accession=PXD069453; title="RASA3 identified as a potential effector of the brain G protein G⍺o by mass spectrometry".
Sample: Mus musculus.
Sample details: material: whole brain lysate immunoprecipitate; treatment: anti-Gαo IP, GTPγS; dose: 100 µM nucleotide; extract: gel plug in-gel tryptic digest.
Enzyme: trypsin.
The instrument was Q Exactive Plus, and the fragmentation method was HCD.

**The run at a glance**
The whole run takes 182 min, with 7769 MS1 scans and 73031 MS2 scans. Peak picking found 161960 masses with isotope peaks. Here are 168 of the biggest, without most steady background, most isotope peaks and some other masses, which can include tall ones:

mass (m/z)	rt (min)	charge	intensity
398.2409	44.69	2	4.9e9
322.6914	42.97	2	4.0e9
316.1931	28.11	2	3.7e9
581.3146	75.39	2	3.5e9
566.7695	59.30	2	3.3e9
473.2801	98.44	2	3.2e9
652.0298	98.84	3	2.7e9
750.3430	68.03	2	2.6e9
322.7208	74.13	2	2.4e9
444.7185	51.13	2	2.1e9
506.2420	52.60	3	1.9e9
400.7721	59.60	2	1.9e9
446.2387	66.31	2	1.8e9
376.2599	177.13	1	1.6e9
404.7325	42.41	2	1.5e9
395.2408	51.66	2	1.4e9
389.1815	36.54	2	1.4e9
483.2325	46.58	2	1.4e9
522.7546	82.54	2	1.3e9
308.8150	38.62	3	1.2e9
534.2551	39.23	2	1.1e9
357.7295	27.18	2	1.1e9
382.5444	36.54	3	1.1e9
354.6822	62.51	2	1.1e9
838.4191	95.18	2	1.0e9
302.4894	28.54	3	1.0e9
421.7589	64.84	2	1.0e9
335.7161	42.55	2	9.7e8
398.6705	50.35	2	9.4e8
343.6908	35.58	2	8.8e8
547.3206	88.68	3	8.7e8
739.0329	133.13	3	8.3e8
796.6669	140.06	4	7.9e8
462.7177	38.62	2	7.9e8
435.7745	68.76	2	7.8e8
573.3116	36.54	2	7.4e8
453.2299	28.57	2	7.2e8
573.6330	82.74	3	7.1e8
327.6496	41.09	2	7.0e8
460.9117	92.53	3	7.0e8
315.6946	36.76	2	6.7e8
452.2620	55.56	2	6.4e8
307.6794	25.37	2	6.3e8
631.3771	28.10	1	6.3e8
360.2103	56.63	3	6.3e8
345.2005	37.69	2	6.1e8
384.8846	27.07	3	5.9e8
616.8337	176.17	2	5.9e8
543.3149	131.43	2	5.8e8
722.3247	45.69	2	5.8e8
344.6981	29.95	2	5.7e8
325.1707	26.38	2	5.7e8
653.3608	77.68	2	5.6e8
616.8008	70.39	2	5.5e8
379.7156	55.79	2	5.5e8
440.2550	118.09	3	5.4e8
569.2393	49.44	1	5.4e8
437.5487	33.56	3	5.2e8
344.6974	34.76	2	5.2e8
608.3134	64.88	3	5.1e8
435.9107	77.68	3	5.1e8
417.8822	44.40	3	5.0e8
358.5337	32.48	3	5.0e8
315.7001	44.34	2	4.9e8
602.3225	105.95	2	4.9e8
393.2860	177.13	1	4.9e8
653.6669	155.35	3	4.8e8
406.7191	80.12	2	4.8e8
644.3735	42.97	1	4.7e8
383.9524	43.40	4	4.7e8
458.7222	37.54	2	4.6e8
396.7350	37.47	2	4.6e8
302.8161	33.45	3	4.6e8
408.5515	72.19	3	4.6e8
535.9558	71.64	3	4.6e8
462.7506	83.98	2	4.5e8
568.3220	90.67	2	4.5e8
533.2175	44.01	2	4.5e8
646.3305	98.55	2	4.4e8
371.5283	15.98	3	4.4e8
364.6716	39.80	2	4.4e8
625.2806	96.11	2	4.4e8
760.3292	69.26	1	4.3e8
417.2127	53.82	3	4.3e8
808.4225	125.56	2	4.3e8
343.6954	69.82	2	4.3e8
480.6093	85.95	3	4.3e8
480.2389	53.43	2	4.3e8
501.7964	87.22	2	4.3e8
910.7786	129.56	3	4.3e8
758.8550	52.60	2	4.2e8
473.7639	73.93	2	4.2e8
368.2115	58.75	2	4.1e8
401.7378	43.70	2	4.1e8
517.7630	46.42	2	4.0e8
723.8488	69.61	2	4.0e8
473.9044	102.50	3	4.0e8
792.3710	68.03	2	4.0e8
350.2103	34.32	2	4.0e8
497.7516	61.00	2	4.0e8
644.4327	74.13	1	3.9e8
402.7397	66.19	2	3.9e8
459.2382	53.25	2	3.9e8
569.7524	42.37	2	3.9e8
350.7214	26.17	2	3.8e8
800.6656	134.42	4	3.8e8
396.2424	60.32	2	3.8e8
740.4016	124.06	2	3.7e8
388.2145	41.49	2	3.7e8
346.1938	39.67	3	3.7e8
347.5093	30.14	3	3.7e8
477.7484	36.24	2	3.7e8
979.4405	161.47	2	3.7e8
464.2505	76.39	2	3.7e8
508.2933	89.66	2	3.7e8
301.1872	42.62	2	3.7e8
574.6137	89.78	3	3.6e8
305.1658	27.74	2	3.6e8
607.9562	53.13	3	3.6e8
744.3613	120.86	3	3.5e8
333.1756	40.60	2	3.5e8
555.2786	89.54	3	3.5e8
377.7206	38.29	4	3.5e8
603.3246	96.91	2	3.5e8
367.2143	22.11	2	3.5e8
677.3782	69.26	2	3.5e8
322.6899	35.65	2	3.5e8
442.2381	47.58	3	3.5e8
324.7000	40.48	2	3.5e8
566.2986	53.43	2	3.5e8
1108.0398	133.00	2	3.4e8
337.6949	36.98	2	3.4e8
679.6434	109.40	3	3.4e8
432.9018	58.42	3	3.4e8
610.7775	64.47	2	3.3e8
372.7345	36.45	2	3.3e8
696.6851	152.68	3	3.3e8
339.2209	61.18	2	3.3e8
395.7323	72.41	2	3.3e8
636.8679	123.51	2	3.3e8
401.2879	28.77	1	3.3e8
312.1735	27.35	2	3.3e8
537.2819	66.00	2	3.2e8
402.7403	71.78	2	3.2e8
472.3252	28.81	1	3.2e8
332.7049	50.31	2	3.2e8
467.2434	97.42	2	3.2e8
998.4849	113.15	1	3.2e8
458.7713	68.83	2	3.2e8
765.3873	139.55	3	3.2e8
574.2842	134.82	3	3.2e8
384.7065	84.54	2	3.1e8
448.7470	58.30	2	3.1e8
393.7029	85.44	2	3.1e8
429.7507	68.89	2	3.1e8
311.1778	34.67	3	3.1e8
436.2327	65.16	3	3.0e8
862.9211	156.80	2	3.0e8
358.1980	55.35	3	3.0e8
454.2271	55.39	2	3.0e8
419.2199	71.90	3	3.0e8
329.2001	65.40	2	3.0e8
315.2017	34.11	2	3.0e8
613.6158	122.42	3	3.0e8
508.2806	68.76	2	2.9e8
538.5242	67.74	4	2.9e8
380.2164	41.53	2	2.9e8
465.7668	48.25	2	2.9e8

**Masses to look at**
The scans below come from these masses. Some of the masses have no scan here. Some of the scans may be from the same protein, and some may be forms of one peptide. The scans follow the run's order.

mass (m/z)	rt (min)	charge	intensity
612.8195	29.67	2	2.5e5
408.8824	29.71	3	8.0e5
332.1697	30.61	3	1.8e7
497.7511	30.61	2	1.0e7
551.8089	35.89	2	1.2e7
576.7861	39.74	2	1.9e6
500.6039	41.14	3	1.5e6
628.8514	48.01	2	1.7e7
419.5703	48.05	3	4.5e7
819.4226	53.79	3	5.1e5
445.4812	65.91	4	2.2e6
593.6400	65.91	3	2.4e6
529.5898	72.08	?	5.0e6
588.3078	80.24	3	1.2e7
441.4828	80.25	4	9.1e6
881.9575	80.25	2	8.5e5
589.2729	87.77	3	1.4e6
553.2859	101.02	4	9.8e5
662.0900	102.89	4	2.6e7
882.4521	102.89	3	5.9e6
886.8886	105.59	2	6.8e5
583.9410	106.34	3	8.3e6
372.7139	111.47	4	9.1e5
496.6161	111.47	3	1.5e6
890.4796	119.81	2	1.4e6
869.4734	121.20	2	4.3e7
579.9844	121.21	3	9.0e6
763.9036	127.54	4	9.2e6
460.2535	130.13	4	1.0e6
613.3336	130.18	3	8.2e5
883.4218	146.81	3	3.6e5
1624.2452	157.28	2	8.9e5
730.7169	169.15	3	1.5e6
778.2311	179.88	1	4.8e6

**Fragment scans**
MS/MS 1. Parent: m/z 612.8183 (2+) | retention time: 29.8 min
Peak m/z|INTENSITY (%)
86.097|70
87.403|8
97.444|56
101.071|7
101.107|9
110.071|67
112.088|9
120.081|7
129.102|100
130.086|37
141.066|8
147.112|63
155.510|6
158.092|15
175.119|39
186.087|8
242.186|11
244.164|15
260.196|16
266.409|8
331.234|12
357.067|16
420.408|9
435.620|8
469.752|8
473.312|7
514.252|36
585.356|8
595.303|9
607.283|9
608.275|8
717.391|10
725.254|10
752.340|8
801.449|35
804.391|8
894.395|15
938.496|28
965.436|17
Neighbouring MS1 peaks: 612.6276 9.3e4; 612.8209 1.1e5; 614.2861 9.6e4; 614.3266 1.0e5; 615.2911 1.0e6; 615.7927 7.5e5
Peak labels: 147.112 y1 | 260.196 y2 | 331.234 y3 | 473.312 y5 | 801.449 y8 | 938.496 y9 | 469.752 y9^2+ | 186.087 b2 | 752.340 b7 | 894.395 b9 | 965.436 b10 | 129.102 y1-H2O | 130.086 y1-NH3 | 242.186 y2-H2O | 158.092 a2 | 86.097 imm(L/I) | 101.071 imm(Q) | 101.107 imm(K) | 110.071 imm(H)
Proposed peptide: NATHEQAAAALK (confidence 99%)
From: Disks large homolog 3 (Dlg3, P70175)

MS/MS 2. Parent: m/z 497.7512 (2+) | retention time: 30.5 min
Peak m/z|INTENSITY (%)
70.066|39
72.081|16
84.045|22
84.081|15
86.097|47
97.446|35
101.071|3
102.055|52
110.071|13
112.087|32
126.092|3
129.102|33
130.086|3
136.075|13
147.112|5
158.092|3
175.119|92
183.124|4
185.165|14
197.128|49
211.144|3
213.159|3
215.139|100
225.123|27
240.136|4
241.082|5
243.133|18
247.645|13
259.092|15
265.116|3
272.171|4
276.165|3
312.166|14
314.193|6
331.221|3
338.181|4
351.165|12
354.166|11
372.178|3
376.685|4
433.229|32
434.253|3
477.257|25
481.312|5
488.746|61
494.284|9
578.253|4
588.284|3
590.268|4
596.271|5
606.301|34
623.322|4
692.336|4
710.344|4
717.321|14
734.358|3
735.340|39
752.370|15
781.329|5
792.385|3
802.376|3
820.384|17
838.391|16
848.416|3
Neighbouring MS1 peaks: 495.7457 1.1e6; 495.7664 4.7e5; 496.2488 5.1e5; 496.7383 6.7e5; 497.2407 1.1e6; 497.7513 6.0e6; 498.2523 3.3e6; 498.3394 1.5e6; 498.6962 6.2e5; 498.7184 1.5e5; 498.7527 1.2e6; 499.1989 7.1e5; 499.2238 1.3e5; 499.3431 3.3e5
Peak labels: 175.119 y1 | 331.221 y2 | 494.284 y3 | 623.322 y4 | 312.166 y4^2+ | 752.370 y5 | 376.685 y5^2+ | 433.229 y6^2+ | 243.133 b2 | 372.178 b3 | 820.384 b6 | 158.092 y1-NH3 | 314.193 y2-NH3 | 477.257 y3-NH3 | 606.301 y4-NH3 | 734.358 y5-H2O | 735.340 y5-NH3 | 848.416 y6-NH3 | 225.123 b2-H2O | 354.166 b3-H2O | 802.376 b6-H2O | 102.055 a1 | 215.139 a2 | 792.385 a6 | 488.746 prec-H2O^2+ | 241.082 int(EE-H2O) | 259.092 int(EE) | 578.253 int(EEYR) | 84.045 imm(E-H2O) | 86.097 imm(L/I) | 112.087 imm(R-NH3) | 136.075 imm(Y)
Proposed peptide: ELEEYRR (confidence 99%)
From: Alpha-adducin (Add1, Q9QYC0)

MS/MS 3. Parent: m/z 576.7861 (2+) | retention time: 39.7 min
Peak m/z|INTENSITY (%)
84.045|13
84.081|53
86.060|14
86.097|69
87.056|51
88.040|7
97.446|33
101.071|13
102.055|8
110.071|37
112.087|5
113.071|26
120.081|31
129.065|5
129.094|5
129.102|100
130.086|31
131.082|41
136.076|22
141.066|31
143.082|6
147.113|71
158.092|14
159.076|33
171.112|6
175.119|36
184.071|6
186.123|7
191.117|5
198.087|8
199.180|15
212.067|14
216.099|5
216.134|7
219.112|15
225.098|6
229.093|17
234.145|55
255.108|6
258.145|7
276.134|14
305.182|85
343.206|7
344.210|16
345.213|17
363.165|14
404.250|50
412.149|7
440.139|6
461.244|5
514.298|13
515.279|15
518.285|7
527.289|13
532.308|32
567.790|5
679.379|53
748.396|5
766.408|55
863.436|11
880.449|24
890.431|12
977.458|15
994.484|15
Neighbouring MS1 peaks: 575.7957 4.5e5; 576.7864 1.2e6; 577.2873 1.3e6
Peak labels: 147.113 y1 | 234.145 y2 | 305.182 y3 | 404.250 y4 | 532.308 y5 | 679.379 y6 | 766.408 y7 | 880.449 y8 | 159.076 b2 | 129.102 y1-H2O | 130.086 y1-NH3 | 216.134 y2-H2O | 514.298 y5-H2O | 515.279 y5-NH3 | 258.145 y5-NH3^2+ | 748.396 y7-H2O | 977.458 y9-NH3 | 141.066 b2-H2O | 255.108 b3-H2O | 131.082 a2 | 171.112 int(VA) | 198.087 int(TN-H2O) | 216.099 int(TN) | 229.093 int(NN) | 276.134 int(FQ) | 363.165 int(SFQ) | 84.045 imm(Q-NH3) | 84.081 imm(K-NH3) | 87.056 imm(N) | 101.071 imm(Q) | 120.081 imm(F)
Proposed peptide: GTNNSFQVASK (confidence 99%)
From: cGMP-dependent 3',5'-cyclic phosphodiesterase (Pde2a, Q922S4)

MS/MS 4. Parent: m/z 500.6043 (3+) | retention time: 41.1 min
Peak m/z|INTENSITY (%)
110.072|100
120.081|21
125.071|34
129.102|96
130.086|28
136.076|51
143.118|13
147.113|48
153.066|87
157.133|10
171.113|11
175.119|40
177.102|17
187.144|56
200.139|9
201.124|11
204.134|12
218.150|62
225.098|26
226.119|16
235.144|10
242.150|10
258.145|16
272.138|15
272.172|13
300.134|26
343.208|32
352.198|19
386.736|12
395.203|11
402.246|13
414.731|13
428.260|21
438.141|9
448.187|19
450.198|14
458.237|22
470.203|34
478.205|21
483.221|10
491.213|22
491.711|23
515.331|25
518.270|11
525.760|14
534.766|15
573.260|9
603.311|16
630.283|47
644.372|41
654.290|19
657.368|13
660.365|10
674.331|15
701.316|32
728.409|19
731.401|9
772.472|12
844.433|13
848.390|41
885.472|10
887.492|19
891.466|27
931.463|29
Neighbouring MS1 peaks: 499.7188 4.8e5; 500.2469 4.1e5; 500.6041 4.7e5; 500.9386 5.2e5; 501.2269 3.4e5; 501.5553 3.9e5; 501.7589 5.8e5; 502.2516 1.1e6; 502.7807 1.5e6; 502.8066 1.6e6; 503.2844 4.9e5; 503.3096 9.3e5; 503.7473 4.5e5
Peak labels: 147.113 y1 | 218.150 y2 | 657.368 y6 | 728.409 y7 | 891.466 y8 | 352.198 b3 | 129.102 y1-H2O | 130.086 y1-NH3 | 200.139 y2-H2O | 201.124 y2-NH3 | 187.144 a2 | 258.145 int(SAV) | 395.203 int(HSAV) | 110.072 imm(H) | 136.076 imm(Y)
Proposed peptide: TLHSAVYAARPDAK (confidence 90%)
From: Alpha-adducin (Add1, Q9QYC0)

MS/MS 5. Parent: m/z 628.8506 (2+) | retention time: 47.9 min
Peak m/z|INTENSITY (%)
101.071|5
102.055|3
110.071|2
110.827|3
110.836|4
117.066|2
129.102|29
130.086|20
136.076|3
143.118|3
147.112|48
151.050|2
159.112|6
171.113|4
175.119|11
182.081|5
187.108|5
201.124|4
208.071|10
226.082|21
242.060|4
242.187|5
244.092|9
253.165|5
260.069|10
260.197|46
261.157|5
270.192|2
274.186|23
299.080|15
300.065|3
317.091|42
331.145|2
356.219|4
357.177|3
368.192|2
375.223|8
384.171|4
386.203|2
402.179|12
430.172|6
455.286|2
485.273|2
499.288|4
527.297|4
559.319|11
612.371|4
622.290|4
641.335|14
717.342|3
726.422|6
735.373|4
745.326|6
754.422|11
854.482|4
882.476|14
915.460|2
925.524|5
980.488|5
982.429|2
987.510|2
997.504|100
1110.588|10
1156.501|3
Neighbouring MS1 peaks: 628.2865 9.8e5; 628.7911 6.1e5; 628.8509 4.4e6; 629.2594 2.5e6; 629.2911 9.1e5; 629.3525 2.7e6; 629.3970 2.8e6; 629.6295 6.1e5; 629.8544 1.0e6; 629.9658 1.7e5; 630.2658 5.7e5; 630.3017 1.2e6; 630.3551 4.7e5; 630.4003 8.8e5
Peak labels: 147.112 y1 | 260.197 y2 | 375.223 y3 | 987.510 y8 | 270.192 b2 | 527.297 b4 | 641.335 b5 | 754.422 b6 | 882.476 b7 | 997.504 b8 | 1110.588 b9 | 129.102 y1-H2O | 130.086 y1-NH3 | 242.187 y2-H2O | 485.273 y4-H2O | 253.165 b2-NH3 | 726.422 a6 | 854.482 a7 | 244.092 int(QD) | 357.177 int(LQD) | 101.071 imm(Q) | 102.055 imm(E)
Proposed peptide: IREQNLQDIK (confidence 99%)
From: Alpha-adducin (Add1, Q9QYC0)

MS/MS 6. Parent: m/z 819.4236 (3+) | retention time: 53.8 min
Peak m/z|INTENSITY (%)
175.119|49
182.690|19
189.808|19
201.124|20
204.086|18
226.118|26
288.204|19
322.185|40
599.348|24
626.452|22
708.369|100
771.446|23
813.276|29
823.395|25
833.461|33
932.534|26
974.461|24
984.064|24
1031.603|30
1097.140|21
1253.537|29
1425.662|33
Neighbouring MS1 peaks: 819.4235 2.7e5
Peak labels: 175.119 y1 | 322.185 y2 | 226.118 y3^2+ | 708.369 y5 | 823.395 y6 | 1425.662 y13 | 599.348 b5 | 833.461 b7 | 932.534 b8 | 1031.603 b9 | 201.124 a2
Proposed peptide: VETLRPHVVGSGGTDKDKEEFR (confidence 90%)
From: Serine/threonine-protein kinase MARK2 (Mark2, Q05512)

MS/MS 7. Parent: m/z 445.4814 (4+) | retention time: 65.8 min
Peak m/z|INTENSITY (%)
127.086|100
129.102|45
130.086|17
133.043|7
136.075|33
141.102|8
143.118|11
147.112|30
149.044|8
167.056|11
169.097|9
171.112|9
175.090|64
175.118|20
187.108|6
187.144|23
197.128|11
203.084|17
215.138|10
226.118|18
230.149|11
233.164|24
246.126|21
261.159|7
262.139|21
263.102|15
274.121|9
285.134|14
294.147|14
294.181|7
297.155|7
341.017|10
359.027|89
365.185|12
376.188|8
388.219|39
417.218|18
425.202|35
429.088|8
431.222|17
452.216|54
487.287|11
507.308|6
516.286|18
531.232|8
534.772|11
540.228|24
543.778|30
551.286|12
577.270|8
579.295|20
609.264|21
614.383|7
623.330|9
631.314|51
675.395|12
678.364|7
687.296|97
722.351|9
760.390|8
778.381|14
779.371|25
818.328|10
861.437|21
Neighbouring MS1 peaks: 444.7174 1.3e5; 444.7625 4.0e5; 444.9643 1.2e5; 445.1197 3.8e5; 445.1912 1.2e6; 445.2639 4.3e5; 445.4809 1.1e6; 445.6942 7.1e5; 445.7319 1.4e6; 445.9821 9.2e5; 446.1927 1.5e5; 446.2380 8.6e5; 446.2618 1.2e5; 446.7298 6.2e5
Peak labels: 147.112 y1 | 294.147 y2 | 365.185 y3 | 452.216 y4 | 551.286 y5 | 274.121 b2 | 623.330 b5 | 760.390 b6 | 861.437 b7 | 431.222 b7^2+ | 543.778 b10^2+ | 579.295 b11^2+ | 129.102 y1-H2O | 130.086 y1-NH3 | 230.149 y2-CH4SO | 388.219 y4-CH4SO | 487.287 y5-CH4SO | 534.772 b10-H2O^2+ | 133.043 a1 | 246.126 a2 | 226.118 int(PAG) | 297.155 int(PAGA)
Proposed peptide: C[Carbamidomethyl]IVHIHTPAGAAVSAM[Oxidation]K (confidence 99%)
From: Alpha-adducin (Add1, Q9QYC0)

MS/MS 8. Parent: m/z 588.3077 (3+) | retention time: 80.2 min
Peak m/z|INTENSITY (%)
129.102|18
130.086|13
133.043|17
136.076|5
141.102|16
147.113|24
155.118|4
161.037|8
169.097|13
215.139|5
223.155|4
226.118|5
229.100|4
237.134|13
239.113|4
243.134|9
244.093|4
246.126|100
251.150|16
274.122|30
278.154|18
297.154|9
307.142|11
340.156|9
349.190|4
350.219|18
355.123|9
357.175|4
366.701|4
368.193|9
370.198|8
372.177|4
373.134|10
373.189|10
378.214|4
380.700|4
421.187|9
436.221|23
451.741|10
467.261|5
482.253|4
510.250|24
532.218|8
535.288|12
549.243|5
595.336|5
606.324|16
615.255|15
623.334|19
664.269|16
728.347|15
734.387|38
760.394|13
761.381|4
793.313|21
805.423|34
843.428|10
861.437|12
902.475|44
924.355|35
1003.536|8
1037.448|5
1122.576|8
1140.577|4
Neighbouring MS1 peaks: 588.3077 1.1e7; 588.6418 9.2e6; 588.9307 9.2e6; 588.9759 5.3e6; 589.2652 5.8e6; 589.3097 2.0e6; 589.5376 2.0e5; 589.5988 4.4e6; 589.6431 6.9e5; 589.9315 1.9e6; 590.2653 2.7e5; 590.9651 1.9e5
Against scan 7, the neutral mass is about 16.00 Da lighter. Recurring here: that scan's b2, b5, b6, b7 and y1. Shifted by that mass: scan 7's y2 to 278.154, y3 to 349.190, y4 to 436.221, y5 to 535.288.
Peak labels: 147.113 y1 | 278.154 y2 | 349.190 y3 | 436.221 y4 | 535.288 y5 | 606.324 y6 | 734.387 y8 | 805.423 y9 | 902.475 y10 | 451.741 y10^2+ | 1140.577 y12 | 274.122 b2 | 373.189 b3 | 510.250 b4 | 623.334 b5 | 760.394 b6 | 380.700 b6^2+ | 861.437 b7 | 129.102 y1-H2O | 130.086 y1-NH3 | 1122.576 y12-H2O | 843.428 b7-H2O | 133.043 a1 | 246.126 a2 | 482.253 a4 | 595.336 a5 | 141.102 int(PA-CO) | 169.097 int(PA) | 223.155 int(HI-CO) | 226.118 int(PAG) | 237.134 int(VH) | 239.113 int(HT) | 251.150 int(HI) | 297.154 int(PAGA) | 350.219 int(IVH) | 368.193 int(PAGAA) | 467.261 int(PAGAAV)
Proposed peptide: C[Carbamidomethyl]IVHIHTPAGAAVSAMK (confidence 99%)
From: Alpha-adducin (Add1, Q9QYC0)

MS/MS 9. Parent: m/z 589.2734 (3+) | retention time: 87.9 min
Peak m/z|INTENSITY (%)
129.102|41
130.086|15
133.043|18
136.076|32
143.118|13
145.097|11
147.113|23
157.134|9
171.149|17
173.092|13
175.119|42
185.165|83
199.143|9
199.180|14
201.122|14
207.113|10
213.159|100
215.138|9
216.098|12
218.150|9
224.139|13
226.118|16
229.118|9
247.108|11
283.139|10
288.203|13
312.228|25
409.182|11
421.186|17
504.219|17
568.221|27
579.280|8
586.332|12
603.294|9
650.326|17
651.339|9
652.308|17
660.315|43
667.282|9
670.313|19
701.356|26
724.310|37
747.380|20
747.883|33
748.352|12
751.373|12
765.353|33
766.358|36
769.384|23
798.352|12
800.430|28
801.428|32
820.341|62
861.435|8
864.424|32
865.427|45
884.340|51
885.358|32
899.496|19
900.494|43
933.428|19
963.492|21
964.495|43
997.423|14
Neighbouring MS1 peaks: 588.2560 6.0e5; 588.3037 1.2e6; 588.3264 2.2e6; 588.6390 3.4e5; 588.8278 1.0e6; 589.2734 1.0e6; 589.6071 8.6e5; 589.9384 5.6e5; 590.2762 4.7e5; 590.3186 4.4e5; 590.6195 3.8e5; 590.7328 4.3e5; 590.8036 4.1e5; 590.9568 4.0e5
Peak labels: 175.119 y1 | 421.186 y3 | 568.221 y4 | 667.282 y5 | 724.310 y6 | 884.340 y7 | 997.423 y8 | 173.092 b2 | 670.313 b7 | 769.384 b8 | 504.219 y4-CH4SO | 603.294 y5-CH4SO | 660.315 y6-CH4SO | 820.341 y7-CH4SO | 933.428 y8-CH4SO | 652.308 b7-H2O | 751.373 b8-H2O | 145.097 a2 | 226.118 int(AGP) | 283.139 int(GPQ) | 133.043 imm(C(cam))
Proposed peptide: TAGPQSQVLC[Carbamidomethyl]GVM[Oxidation]MDR (confidence 95%)
From: Alpha-adducin (Add1, Q9QYC0)

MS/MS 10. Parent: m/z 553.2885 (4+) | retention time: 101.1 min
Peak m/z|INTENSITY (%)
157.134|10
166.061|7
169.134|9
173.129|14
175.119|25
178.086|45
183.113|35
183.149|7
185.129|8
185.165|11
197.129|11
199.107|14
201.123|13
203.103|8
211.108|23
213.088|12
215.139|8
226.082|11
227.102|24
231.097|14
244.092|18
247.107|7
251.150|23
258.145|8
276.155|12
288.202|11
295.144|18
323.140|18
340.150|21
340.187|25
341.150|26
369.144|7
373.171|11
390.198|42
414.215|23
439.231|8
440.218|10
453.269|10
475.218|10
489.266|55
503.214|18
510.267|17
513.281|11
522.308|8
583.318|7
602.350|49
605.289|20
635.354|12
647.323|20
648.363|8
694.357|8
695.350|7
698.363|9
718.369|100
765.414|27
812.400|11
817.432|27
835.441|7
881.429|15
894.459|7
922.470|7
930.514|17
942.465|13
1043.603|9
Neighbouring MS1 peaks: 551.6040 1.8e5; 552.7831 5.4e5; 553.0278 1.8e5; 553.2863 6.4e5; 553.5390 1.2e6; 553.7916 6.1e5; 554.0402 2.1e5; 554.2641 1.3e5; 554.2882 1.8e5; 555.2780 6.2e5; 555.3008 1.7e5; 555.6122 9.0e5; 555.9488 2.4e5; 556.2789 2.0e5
Peak labels: 175.119 y1 | 439.231 y3 | 510.267 y4 | 647.323 y5 | 718.369 y6 | 817.432 y7 | 930.514 y8 | 1043.603 y9 | 522.308 y9^2+ | 635.354 y11^2+ | 251.150 b2 | 414.215 b3 | 513.281 b4 | 698.363 b6 | 812.400 b7 | 340.187 int(PEL) | 453.269 int(PELL)
Proposed peptide: IHYVGQNEPELLVAHAYTR (confidence 99%)
From: Heme oxygenase 2 (Hmox2, O70252)

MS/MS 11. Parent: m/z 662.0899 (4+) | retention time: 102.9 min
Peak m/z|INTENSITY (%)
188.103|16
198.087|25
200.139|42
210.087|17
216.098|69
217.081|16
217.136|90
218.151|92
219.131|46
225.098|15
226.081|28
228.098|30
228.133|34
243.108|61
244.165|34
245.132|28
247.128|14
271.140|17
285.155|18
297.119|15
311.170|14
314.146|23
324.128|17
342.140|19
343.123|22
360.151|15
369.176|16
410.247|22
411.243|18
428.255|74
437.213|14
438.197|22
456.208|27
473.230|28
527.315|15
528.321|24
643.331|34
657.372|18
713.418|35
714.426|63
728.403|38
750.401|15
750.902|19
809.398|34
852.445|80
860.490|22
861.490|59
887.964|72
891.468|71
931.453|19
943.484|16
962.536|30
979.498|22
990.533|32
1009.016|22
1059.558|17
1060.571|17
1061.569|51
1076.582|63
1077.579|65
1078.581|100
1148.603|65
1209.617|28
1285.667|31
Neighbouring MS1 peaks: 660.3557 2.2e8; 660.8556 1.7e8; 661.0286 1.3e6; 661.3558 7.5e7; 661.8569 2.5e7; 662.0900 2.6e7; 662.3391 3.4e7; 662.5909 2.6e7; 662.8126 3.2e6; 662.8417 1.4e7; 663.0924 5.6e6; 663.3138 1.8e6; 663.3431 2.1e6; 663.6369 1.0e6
Against scan 4, this peptide measures about 1145.54 Da heavier. Recurring here: that scan's y2, y6, y7 and y8.
Peak labels: 218.151 y2 | 657.372 y6 | 728.403 y7 | 891.468 y8 | 990.533 y9 | 1061.569 y10 | 1148.603 y11 | 1285.667 y12 | 643.331 y12^2+ | 750.401 y14^2+ | 852.445 y16^2+ | 887.964 y17^2+ | 1009.016 y19^2+ | 360.151 b4 | 473.230 b5 | 200.139 y2-H2O | 285.155 y5-NH3^2+ | 943.484 y18-NH3^2+ | 228.098 b3-H2O | 342.140 b4-H2O | 343.123 b4-NH3 | 456.208 b5-NH3 | 271.140 int(GVN) | 314.146 int(NQA) | 750.902 y14^2+ M+1
Proposed peptide: GSTNLGVNQAGFTLHSAVYAARPDAK (confidence 99%)
From: Alpha-adducin (Add1, Q9QYC0)

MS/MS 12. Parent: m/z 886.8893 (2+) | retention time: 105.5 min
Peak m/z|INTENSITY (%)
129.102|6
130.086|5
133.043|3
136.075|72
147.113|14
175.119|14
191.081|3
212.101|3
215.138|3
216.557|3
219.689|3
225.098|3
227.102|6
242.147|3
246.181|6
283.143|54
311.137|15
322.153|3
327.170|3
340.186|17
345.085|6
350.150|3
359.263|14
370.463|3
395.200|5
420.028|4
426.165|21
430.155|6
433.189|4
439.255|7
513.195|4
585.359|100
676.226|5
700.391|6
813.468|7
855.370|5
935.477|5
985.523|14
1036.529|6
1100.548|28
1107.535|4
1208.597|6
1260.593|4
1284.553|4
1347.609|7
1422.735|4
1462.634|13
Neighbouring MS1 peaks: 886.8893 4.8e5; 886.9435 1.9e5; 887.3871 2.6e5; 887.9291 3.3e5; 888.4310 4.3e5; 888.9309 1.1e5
Peak labels: 147.113 y1 | 246.181 y2 | 359.263 y3 | 585.359 y5 | 700.391 y6 | 813.468 y7 | 985.523 y9 | 1100.548 y10 | 1260.593 y11 | 1347.609 y12 | 1462.634 y13 | 311.137 b2 | 426.165 b3 | 513.195 b4 | 129.102 y1-H2O | 130.086 y1-NH3 | 283.143 a2 | 227.102 int(PE) | 340.186 int(PEI) | 439.255 int(PEIV) | 133.043 imm(C(cam)) | 136.075 imm(Y)
Proposed peptide: YFDSC[Carbamidomethyl]N[Deamidated]GDLDPEIVK (confidence 99%)
From: Cyclin-dependent kinase 5 (Cdk5, P49615)

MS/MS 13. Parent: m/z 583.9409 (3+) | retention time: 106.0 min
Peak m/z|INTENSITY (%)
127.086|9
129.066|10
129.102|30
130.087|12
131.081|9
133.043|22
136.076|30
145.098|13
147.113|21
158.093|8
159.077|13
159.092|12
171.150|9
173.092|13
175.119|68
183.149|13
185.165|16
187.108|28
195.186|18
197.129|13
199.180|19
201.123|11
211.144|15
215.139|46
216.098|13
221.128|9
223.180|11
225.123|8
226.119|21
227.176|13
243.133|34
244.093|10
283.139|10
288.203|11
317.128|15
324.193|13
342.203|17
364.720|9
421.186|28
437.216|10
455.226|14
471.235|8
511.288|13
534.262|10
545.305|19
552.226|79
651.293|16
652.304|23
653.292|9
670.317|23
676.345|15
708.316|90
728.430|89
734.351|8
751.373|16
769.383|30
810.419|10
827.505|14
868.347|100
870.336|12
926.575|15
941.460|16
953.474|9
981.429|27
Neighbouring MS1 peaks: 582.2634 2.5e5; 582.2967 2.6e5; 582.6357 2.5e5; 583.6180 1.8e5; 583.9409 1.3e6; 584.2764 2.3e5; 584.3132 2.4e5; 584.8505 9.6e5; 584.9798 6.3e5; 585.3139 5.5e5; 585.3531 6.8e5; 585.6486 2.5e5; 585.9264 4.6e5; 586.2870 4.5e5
Compared with scan 9, the neutral mass is about 16.00 Da lighter. Recurring here: that scan's b2, b7, b8, y1 and y3. Shifted by that mass: scan 9's y4 to 552.226, y5 to 651.293, y6 to 708.316, y7 to 868.347, y8 to 981.429.
Peak labels: 175.119 y1 | 421.186 y3 | 552.226 y4 | 651.293 y5 | 708.316 y6 | 868.347 y7 | 981.429 y8 | 173.092 b2 | 455.226 b5 | 670.317 b7 | 769.383 b8 | 158.093 y1-NH3 | 437.216 b5-H2O | 652.304 b7-H2O | 653.292 b7-NH3 | 751.373 b8-H2O | 145.098 a2 | 129.066 int(AG) | 216.098 int(QS) | 226.119 int(PQ) | 283.139 int(GPQ) | 317.128 int(C[Carbamidomethyl]GV) | 133.043 imm(C(cam))
Proposed peptide: TAGPQSQVLC[Carbamidomethyl]GVMMDR (confidence 99%)
From: Alpha-adducin (Add1, Q9QYC0)

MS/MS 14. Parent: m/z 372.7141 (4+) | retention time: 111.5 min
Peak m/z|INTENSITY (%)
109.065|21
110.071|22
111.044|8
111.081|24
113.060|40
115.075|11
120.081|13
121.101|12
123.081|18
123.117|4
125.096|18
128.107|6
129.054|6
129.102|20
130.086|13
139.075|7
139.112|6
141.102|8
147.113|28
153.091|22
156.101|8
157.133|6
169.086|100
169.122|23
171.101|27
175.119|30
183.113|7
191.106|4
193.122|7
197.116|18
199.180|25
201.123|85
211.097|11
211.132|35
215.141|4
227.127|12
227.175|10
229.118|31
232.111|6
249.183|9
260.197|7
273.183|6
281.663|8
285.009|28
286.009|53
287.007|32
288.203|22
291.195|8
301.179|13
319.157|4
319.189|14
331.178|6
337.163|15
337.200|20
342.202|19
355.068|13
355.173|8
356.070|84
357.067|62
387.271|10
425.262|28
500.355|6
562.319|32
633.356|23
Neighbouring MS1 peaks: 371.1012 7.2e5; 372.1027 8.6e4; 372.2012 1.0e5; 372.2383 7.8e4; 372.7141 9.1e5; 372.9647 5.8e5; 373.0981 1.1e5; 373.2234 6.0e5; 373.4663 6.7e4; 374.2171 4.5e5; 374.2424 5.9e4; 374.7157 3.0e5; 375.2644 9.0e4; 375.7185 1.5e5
Peak labels: 175.119 y1 | 288.203 y2 | 425.262 y3 | 562.319 y4 | 281.663 y4^2+ | 633.356 y5 | 229.118 b2 | 342.202 b3 | 201.123 a2 | 110.071 imm(H)
Proposed peptide: DIILATDLAHHLR (confidence 99%)
From: cGMP-dependent 3',5'-cyclic phosphodiesterase (Pde2a, Q922S4)

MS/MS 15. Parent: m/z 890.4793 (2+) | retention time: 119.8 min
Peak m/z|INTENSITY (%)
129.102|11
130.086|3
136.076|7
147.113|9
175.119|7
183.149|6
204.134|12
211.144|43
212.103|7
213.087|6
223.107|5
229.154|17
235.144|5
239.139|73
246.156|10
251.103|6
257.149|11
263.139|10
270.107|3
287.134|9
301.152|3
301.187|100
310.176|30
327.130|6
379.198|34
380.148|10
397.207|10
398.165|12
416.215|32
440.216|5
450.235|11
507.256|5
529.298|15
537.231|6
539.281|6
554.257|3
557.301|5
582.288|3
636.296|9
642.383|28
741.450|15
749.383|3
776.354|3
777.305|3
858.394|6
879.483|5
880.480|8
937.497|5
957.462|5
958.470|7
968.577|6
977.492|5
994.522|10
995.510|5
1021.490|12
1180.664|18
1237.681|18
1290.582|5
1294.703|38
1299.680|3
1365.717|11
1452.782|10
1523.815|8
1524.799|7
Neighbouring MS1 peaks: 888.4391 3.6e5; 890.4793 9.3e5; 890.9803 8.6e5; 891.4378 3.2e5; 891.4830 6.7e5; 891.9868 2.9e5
Peak labels: 147.113 y1 | 204.134 y2 | 301.187 y3 | 416.215 y4 | 529.298 y5 | 642.383 y6 | 741.450 y7 | 968.577 y9 | 1180.664 y11 | 1237.681 y12 | 1294.703 y13 | 1452.782 y15 | 1523.815 y16 | 257.149 b2 | 129.102 y1-H2O | 130.086 y1-NH3 | 239.139 b2-H2O | 310.176 b3-H2O | 397.207 b4-H2O | 582.288 b7-H2O | 1021.490 b11-H2O | 229.154 a2 | 212.103 int(GGP) | 213.087 int(PD) | 270.107 int(GPD) | 287.134 int(ASAG) | 327.130 int(PDN) | 440.216 int(PDNL) | 539.281 int(PDNLV)
Proposed peptide: [Acetyl]-TLASAGGPDNLVLLDPGK (confidence 75%)
From: Alpha-adducin (Add1, Q9QYC0), if the peptide is right

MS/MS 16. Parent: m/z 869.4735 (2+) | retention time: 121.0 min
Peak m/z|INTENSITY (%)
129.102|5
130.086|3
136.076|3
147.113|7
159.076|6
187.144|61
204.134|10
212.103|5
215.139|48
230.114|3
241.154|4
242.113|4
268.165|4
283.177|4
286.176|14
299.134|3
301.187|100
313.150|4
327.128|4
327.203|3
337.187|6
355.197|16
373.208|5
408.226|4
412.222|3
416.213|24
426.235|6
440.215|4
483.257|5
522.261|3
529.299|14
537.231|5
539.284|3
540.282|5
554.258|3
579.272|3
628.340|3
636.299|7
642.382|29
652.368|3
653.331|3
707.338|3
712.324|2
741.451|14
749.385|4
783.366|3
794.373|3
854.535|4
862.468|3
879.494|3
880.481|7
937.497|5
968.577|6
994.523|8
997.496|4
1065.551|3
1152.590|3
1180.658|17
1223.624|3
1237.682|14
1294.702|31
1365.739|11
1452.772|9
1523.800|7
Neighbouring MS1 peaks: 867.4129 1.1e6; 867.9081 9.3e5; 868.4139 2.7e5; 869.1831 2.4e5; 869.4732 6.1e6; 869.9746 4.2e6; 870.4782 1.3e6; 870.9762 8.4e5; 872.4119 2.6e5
Peak labels: 147.113 y1 | 204.134 y2 | 301.187 y3 | 416.213 y4 | 529.299 y5 | 642.382 y6 | 741.451 y7 | 854.535 y8 | 968.577 y9 | 1180.658 y11 | 1237.682 y12 | 1294.702 y13 | 1365.739 y14 | 1452.772 y15 | 1523.800 y16 | 215.139 b2 | 286.176 b3 | 373.208 b4 | 997.496 b11 | 129.102 y1-H2O | 130.086 y1-NH3 | 283.177 y3-H2O | 268.165 b3-H2O | 355.197 b4-H2O | 426.235 b5-H2O | 483.257 b6-H2O | 540.282 b7-H2O | 187.144 a2 | 159.076 int(AS) | 212.103 int(GGP) | 230.114 int(ASA) | 327.128 int(PDN) | 327.203 int(NLV) | 440.215 int(PDNL) | 539.284 int(PDNLV) | 652.368 int(PDNLVL)
Proposed peptide: TLASAGGPDNLVLLDPGK (confidence 99%)
From: Alpha-adducin (Add1, Q9QYC0)

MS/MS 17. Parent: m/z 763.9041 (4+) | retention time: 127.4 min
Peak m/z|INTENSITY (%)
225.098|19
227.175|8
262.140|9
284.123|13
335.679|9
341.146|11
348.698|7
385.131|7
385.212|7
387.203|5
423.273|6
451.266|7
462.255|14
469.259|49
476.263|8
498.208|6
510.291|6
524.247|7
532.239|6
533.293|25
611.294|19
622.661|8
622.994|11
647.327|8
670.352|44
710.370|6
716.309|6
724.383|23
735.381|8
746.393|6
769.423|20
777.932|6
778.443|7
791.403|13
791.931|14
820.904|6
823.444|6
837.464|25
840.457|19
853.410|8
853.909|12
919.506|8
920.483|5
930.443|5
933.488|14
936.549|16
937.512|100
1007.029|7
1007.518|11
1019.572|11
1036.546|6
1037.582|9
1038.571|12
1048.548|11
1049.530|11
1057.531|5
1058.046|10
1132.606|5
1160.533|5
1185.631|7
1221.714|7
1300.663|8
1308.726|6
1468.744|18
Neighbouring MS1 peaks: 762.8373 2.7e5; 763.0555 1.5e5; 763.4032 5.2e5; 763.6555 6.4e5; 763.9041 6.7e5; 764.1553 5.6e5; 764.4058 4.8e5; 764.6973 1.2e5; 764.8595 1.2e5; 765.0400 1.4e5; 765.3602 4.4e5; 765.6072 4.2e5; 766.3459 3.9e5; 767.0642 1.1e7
Peak labels: 462.255 y3 | 710.370 y5 | 670.352 b7 | 769.423 b8 | 937.512 b18^2+
Proposed peptide: MVTAVPAVFSKLVTMLNASGSTHFTRMR (confidence 35%)
From: Mitogen-activated protein kinase kinase kinase 1 (Map3k1, P53349), if the peptide is right

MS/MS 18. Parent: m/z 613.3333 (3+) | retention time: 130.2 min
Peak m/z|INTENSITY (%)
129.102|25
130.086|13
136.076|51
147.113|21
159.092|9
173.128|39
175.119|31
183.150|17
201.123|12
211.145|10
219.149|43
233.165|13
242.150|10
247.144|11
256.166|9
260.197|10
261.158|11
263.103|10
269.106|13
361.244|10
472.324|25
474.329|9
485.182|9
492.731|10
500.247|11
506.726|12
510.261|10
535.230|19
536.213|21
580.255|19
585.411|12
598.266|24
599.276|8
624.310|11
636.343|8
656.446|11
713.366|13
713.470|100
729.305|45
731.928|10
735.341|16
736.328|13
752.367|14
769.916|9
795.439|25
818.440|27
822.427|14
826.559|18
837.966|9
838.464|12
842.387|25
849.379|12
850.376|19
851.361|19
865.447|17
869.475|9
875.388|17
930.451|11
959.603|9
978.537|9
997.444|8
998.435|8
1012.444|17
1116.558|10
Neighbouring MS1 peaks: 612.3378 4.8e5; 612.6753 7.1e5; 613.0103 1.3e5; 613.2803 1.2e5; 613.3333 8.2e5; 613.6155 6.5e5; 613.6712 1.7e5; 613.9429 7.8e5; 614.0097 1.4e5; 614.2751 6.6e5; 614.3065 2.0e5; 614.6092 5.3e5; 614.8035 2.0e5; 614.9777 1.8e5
Peak labels: 175.119 y1 | 472.324 y4 | 585.411 y5 | 656.446 y6 | 713.470 y7 | 826.559 y8 | 731.928 y13^2+ | 837.966 y15^2+ | 875.388 b7 | 1012.444 b8 | 506.726 b8^2+ | 242.150 int(IGA) | 500.247 int(DIRD) | 136.076 imm(Y) | 838.464 y15^2+ M+1
Proposed peptide: YPDIRDDHIGALLALR (confidence 99%)
From: Exocyst complex component 3 (Exoc3, Q6KAR6)

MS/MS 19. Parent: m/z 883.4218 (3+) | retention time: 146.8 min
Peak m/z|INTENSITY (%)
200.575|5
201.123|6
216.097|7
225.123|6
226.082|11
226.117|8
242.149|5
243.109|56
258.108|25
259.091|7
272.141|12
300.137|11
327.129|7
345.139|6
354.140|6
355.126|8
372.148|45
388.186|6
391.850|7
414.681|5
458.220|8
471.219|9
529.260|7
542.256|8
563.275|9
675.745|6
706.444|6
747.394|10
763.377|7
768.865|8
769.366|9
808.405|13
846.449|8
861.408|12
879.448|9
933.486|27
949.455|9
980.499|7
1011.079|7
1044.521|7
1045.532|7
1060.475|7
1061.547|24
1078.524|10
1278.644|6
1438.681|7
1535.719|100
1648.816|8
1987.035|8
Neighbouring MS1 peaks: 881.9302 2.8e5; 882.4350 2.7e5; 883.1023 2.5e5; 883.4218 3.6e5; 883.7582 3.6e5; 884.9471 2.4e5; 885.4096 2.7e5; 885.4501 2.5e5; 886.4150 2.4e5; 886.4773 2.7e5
Peak labels: 763.377 y6 | 1078.524 y9 | 1278.644 y11 | 1438.681 y12 | 1535.719 y13 | 1648.816 y14 | 243.109 b2 | 372.148 b3 | 471.219 b4 | 542.256 b5 | 1044.521 y19-H2O^2+ | 226.082 b2-NH3 | 354.140 b3-H2O | 355.126 b3-NH3 | 201.123 int(LS) | 216.097 int(SGA) | 258.108 int(QE) | 259.091 int(EE) | 345.139 int(SGAE)
Proposed peptide: NQEVALSGAELPC[Carbamidomethyl]TVESVEEAMKR via the M+1 peak (confidence 90%)
From: Spectrin beta chain (Sptbn4, E9PX29)

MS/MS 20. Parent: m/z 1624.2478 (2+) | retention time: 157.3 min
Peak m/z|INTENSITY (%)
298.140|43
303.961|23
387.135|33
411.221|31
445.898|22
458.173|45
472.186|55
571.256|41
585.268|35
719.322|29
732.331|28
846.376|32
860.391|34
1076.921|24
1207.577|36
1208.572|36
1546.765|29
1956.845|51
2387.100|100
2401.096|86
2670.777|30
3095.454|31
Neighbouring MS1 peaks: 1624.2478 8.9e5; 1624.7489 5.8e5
Peak labels: 2387.100 y21 | 472.186 b4 | 585.268 b5 | 3095.454 y28-H2O
Proposed peptide: MPDQISVSEFVAETHEDYKAPTASSFTTR via the M+3 peak (confidence 60%)
From: Arf-GAP with SH3 domain, ANK repeat and PH domain-containing protein 2 (Asap2, Q7SIG6), if the peptide is right

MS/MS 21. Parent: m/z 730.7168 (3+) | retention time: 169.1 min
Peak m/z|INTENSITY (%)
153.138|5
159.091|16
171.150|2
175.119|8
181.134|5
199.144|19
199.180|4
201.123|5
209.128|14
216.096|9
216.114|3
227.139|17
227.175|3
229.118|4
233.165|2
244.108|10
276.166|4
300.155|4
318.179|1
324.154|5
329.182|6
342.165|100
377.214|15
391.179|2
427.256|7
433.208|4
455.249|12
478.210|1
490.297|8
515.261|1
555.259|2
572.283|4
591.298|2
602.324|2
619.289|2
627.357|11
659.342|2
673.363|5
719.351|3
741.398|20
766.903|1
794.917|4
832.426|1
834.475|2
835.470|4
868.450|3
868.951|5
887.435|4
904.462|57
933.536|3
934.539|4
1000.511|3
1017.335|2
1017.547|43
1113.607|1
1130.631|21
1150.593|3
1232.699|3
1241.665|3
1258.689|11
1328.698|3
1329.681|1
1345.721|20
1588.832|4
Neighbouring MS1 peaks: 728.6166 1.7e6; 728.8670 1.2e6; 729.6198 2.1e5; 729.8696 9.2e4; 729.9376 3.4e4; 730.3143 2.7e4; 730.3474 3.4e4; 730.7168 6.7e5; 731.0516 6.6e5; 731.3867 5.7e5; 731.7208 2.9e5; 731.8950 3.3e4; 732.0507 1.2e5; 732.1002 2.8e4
Peak labels: 175.119 y1 | 276.166 y2 | 377.214 y3 | 490.297 y4 | 627.357 y5 | 741.398 y6 | 904.462 y7 | 1017.547 y8 | 1130.631 y9 | 1258.689 y10 | 1345.721 y11 | 673.363 y11^2+ | 1588.832 y13 | 794.917 y13^2+ | 868.450 y14^2+ | 227.139 b2 | 342.165 b3 | 455.249 b4 | 602.324 b5 | 659.342 b6 | 887.435 y7-NH3 | 1000.511 y8-NH3 | 1113.607 y9-NH3 | 1241.665 y10-NH3 | 1328.698 y11-NH3 | 209.128 b2-H2O | 324.154 b3-H2O | 199.144 a2 | 427.256 a4 | 199.180 int(LI-CO) | 201.123 int(DL-CO) | 216.096 int(SQ) | 216.114 int(GW-CO) | 227.175 int(LI) | 229.118 int(DL) | 244.108 int(GW) | 300.155 int(ADL) | 318.179 int(LFG) | 329.182 int(SQL) | 391.179 int(FGW) | 433.208 int(DLFG) | 478.210 int(FGWS) | 515.261 int(WSQL) | 159.091 imm(W) | 868.951 y14^2+ M+1
Proposed peptide: [Acetyl]-LADLFGWSQLIYNHITTR (confidence 85%)
From: Alpha-adducin (Add1, Q9QYC0)

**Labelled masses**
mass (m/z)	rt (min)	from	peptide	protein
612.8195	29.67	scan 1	NATHEQAAAALK	Dlg3
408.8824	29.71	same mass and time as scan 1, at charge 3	NATHEQAAAALK	Dlg3
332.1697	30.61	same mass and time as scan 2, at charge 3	ELEEYRR	Add1
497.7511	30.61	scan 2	ELEEYRR	Add1
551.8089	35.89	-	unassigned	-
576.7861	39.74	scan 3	GTNNSFQVASK	Pde2a
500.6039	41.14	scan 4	TLHSAVYAARPDAK	Add1
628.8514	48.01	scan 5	IREQNLQDIK	Add1
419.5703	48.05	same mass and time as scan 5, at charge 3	IREQNLQDIK	Add1
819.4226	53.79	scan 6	VETLRPHVVGSGGTDKDKEEFR	Mark2
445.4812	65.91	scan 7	C[Carbamidomethyl]IVHIHTPAGAAVSAM[Oxidation]K	Add1
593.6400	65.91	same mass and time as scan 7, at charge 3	C[Carbamidomethyl]IVHIHTPAGAAVSAM[Oxidation]K	Add1
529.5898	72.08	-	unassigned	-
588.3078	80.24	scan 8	C[Carbamidomethyl]IVHIHTPAGAAVSAMK	Add1
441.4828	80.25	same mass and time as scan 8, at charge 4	C[Carbamidomethyl]IVHIHTPAGAAVSAMK	Add1
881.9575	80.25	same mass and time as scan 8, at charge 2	C[Carbamidomethyl]IVHIHTPAGAAVSAMK	Add1
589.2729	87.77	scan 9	TAGPQSQVLC[Carbamidomethyl]GVM[Oxidation]MDR	Add1
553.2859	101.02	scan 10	IHYVGQNEPELLVAHAYTR	Hmox2
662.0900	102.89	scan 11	GSTNLGVNQAGFTLHSAVYAARPDAK	Add1
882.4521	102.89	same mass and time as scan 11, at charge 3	GSTNLGVNQAGFTLHSAVYAARPDAK	Add1
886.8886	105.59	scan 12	YFDSC[Carbamidomethyl]N[Deamidated]GDLDPEIVK	Cdk5
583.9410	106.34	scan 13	TAGPQSQVLC[Carbamidomethyl]GVMMDR	Add1
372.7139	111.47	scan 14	DIILATDLAHHLR	Pde2a
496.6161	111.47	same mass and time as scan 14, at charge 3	DIILATDLAHHLR	Pde2a
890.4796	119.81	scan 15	[Acetyl]-TLASAGGPDNLVLLDPGK (uncertain)	Add1, if the peptide is right
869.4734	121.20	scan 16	TLASAGGPDNLVLLDPGK	Add1
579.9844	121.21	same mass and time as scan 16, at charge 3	TLASAGGPDNLVLLDPGK	Add1
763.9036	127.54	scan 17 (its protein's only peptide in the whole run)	MVTAVPAVFSKLVTMLNASGSTHFTRMR (only a guess)	Map3k1, if the peptide is right (rests on one peptide)
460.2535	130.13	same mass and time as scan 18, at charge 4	YPDIRDDHIGALLALR	Exoc3
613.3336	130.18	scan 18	YPDIRDDHIGALLALR	Exoc3
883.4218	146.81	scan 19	NQEVALSGAELPC[Carbamidomethyl]TVESVEEAMKR via the M+1 peak	Sptbn4
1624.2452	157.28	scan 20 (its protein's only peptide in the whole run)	MPDQISVSEFVAETHEDYKAPTASSFTTR via the M+3 peak (uncertain)	Asap2, if the peptide is right (rests on one peptide)
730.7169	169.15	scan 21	[Acetyl]-LADLFGWSQLIYNHITTR	Add1
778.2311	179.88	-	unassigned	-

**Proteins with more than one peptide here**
- Scans 2, 4, 5, 7, 8, 9, 11, 13, 16 and 21: 8 peptides of Alpha-adducin (Add1, Q9QYC0). These scans cover residues 155-172, 210-252, 331-348, 506-531 and 571-577 of its 735 residues. Scan 15 may belong here too.
- Scans 3 and 14: 2 peptides of cGMP-dependent 3',5'-cyclic phosphodiesterase (Pde2a, Q922S4). These scans cover residues 701-711 and 762-774 of its 939 residues.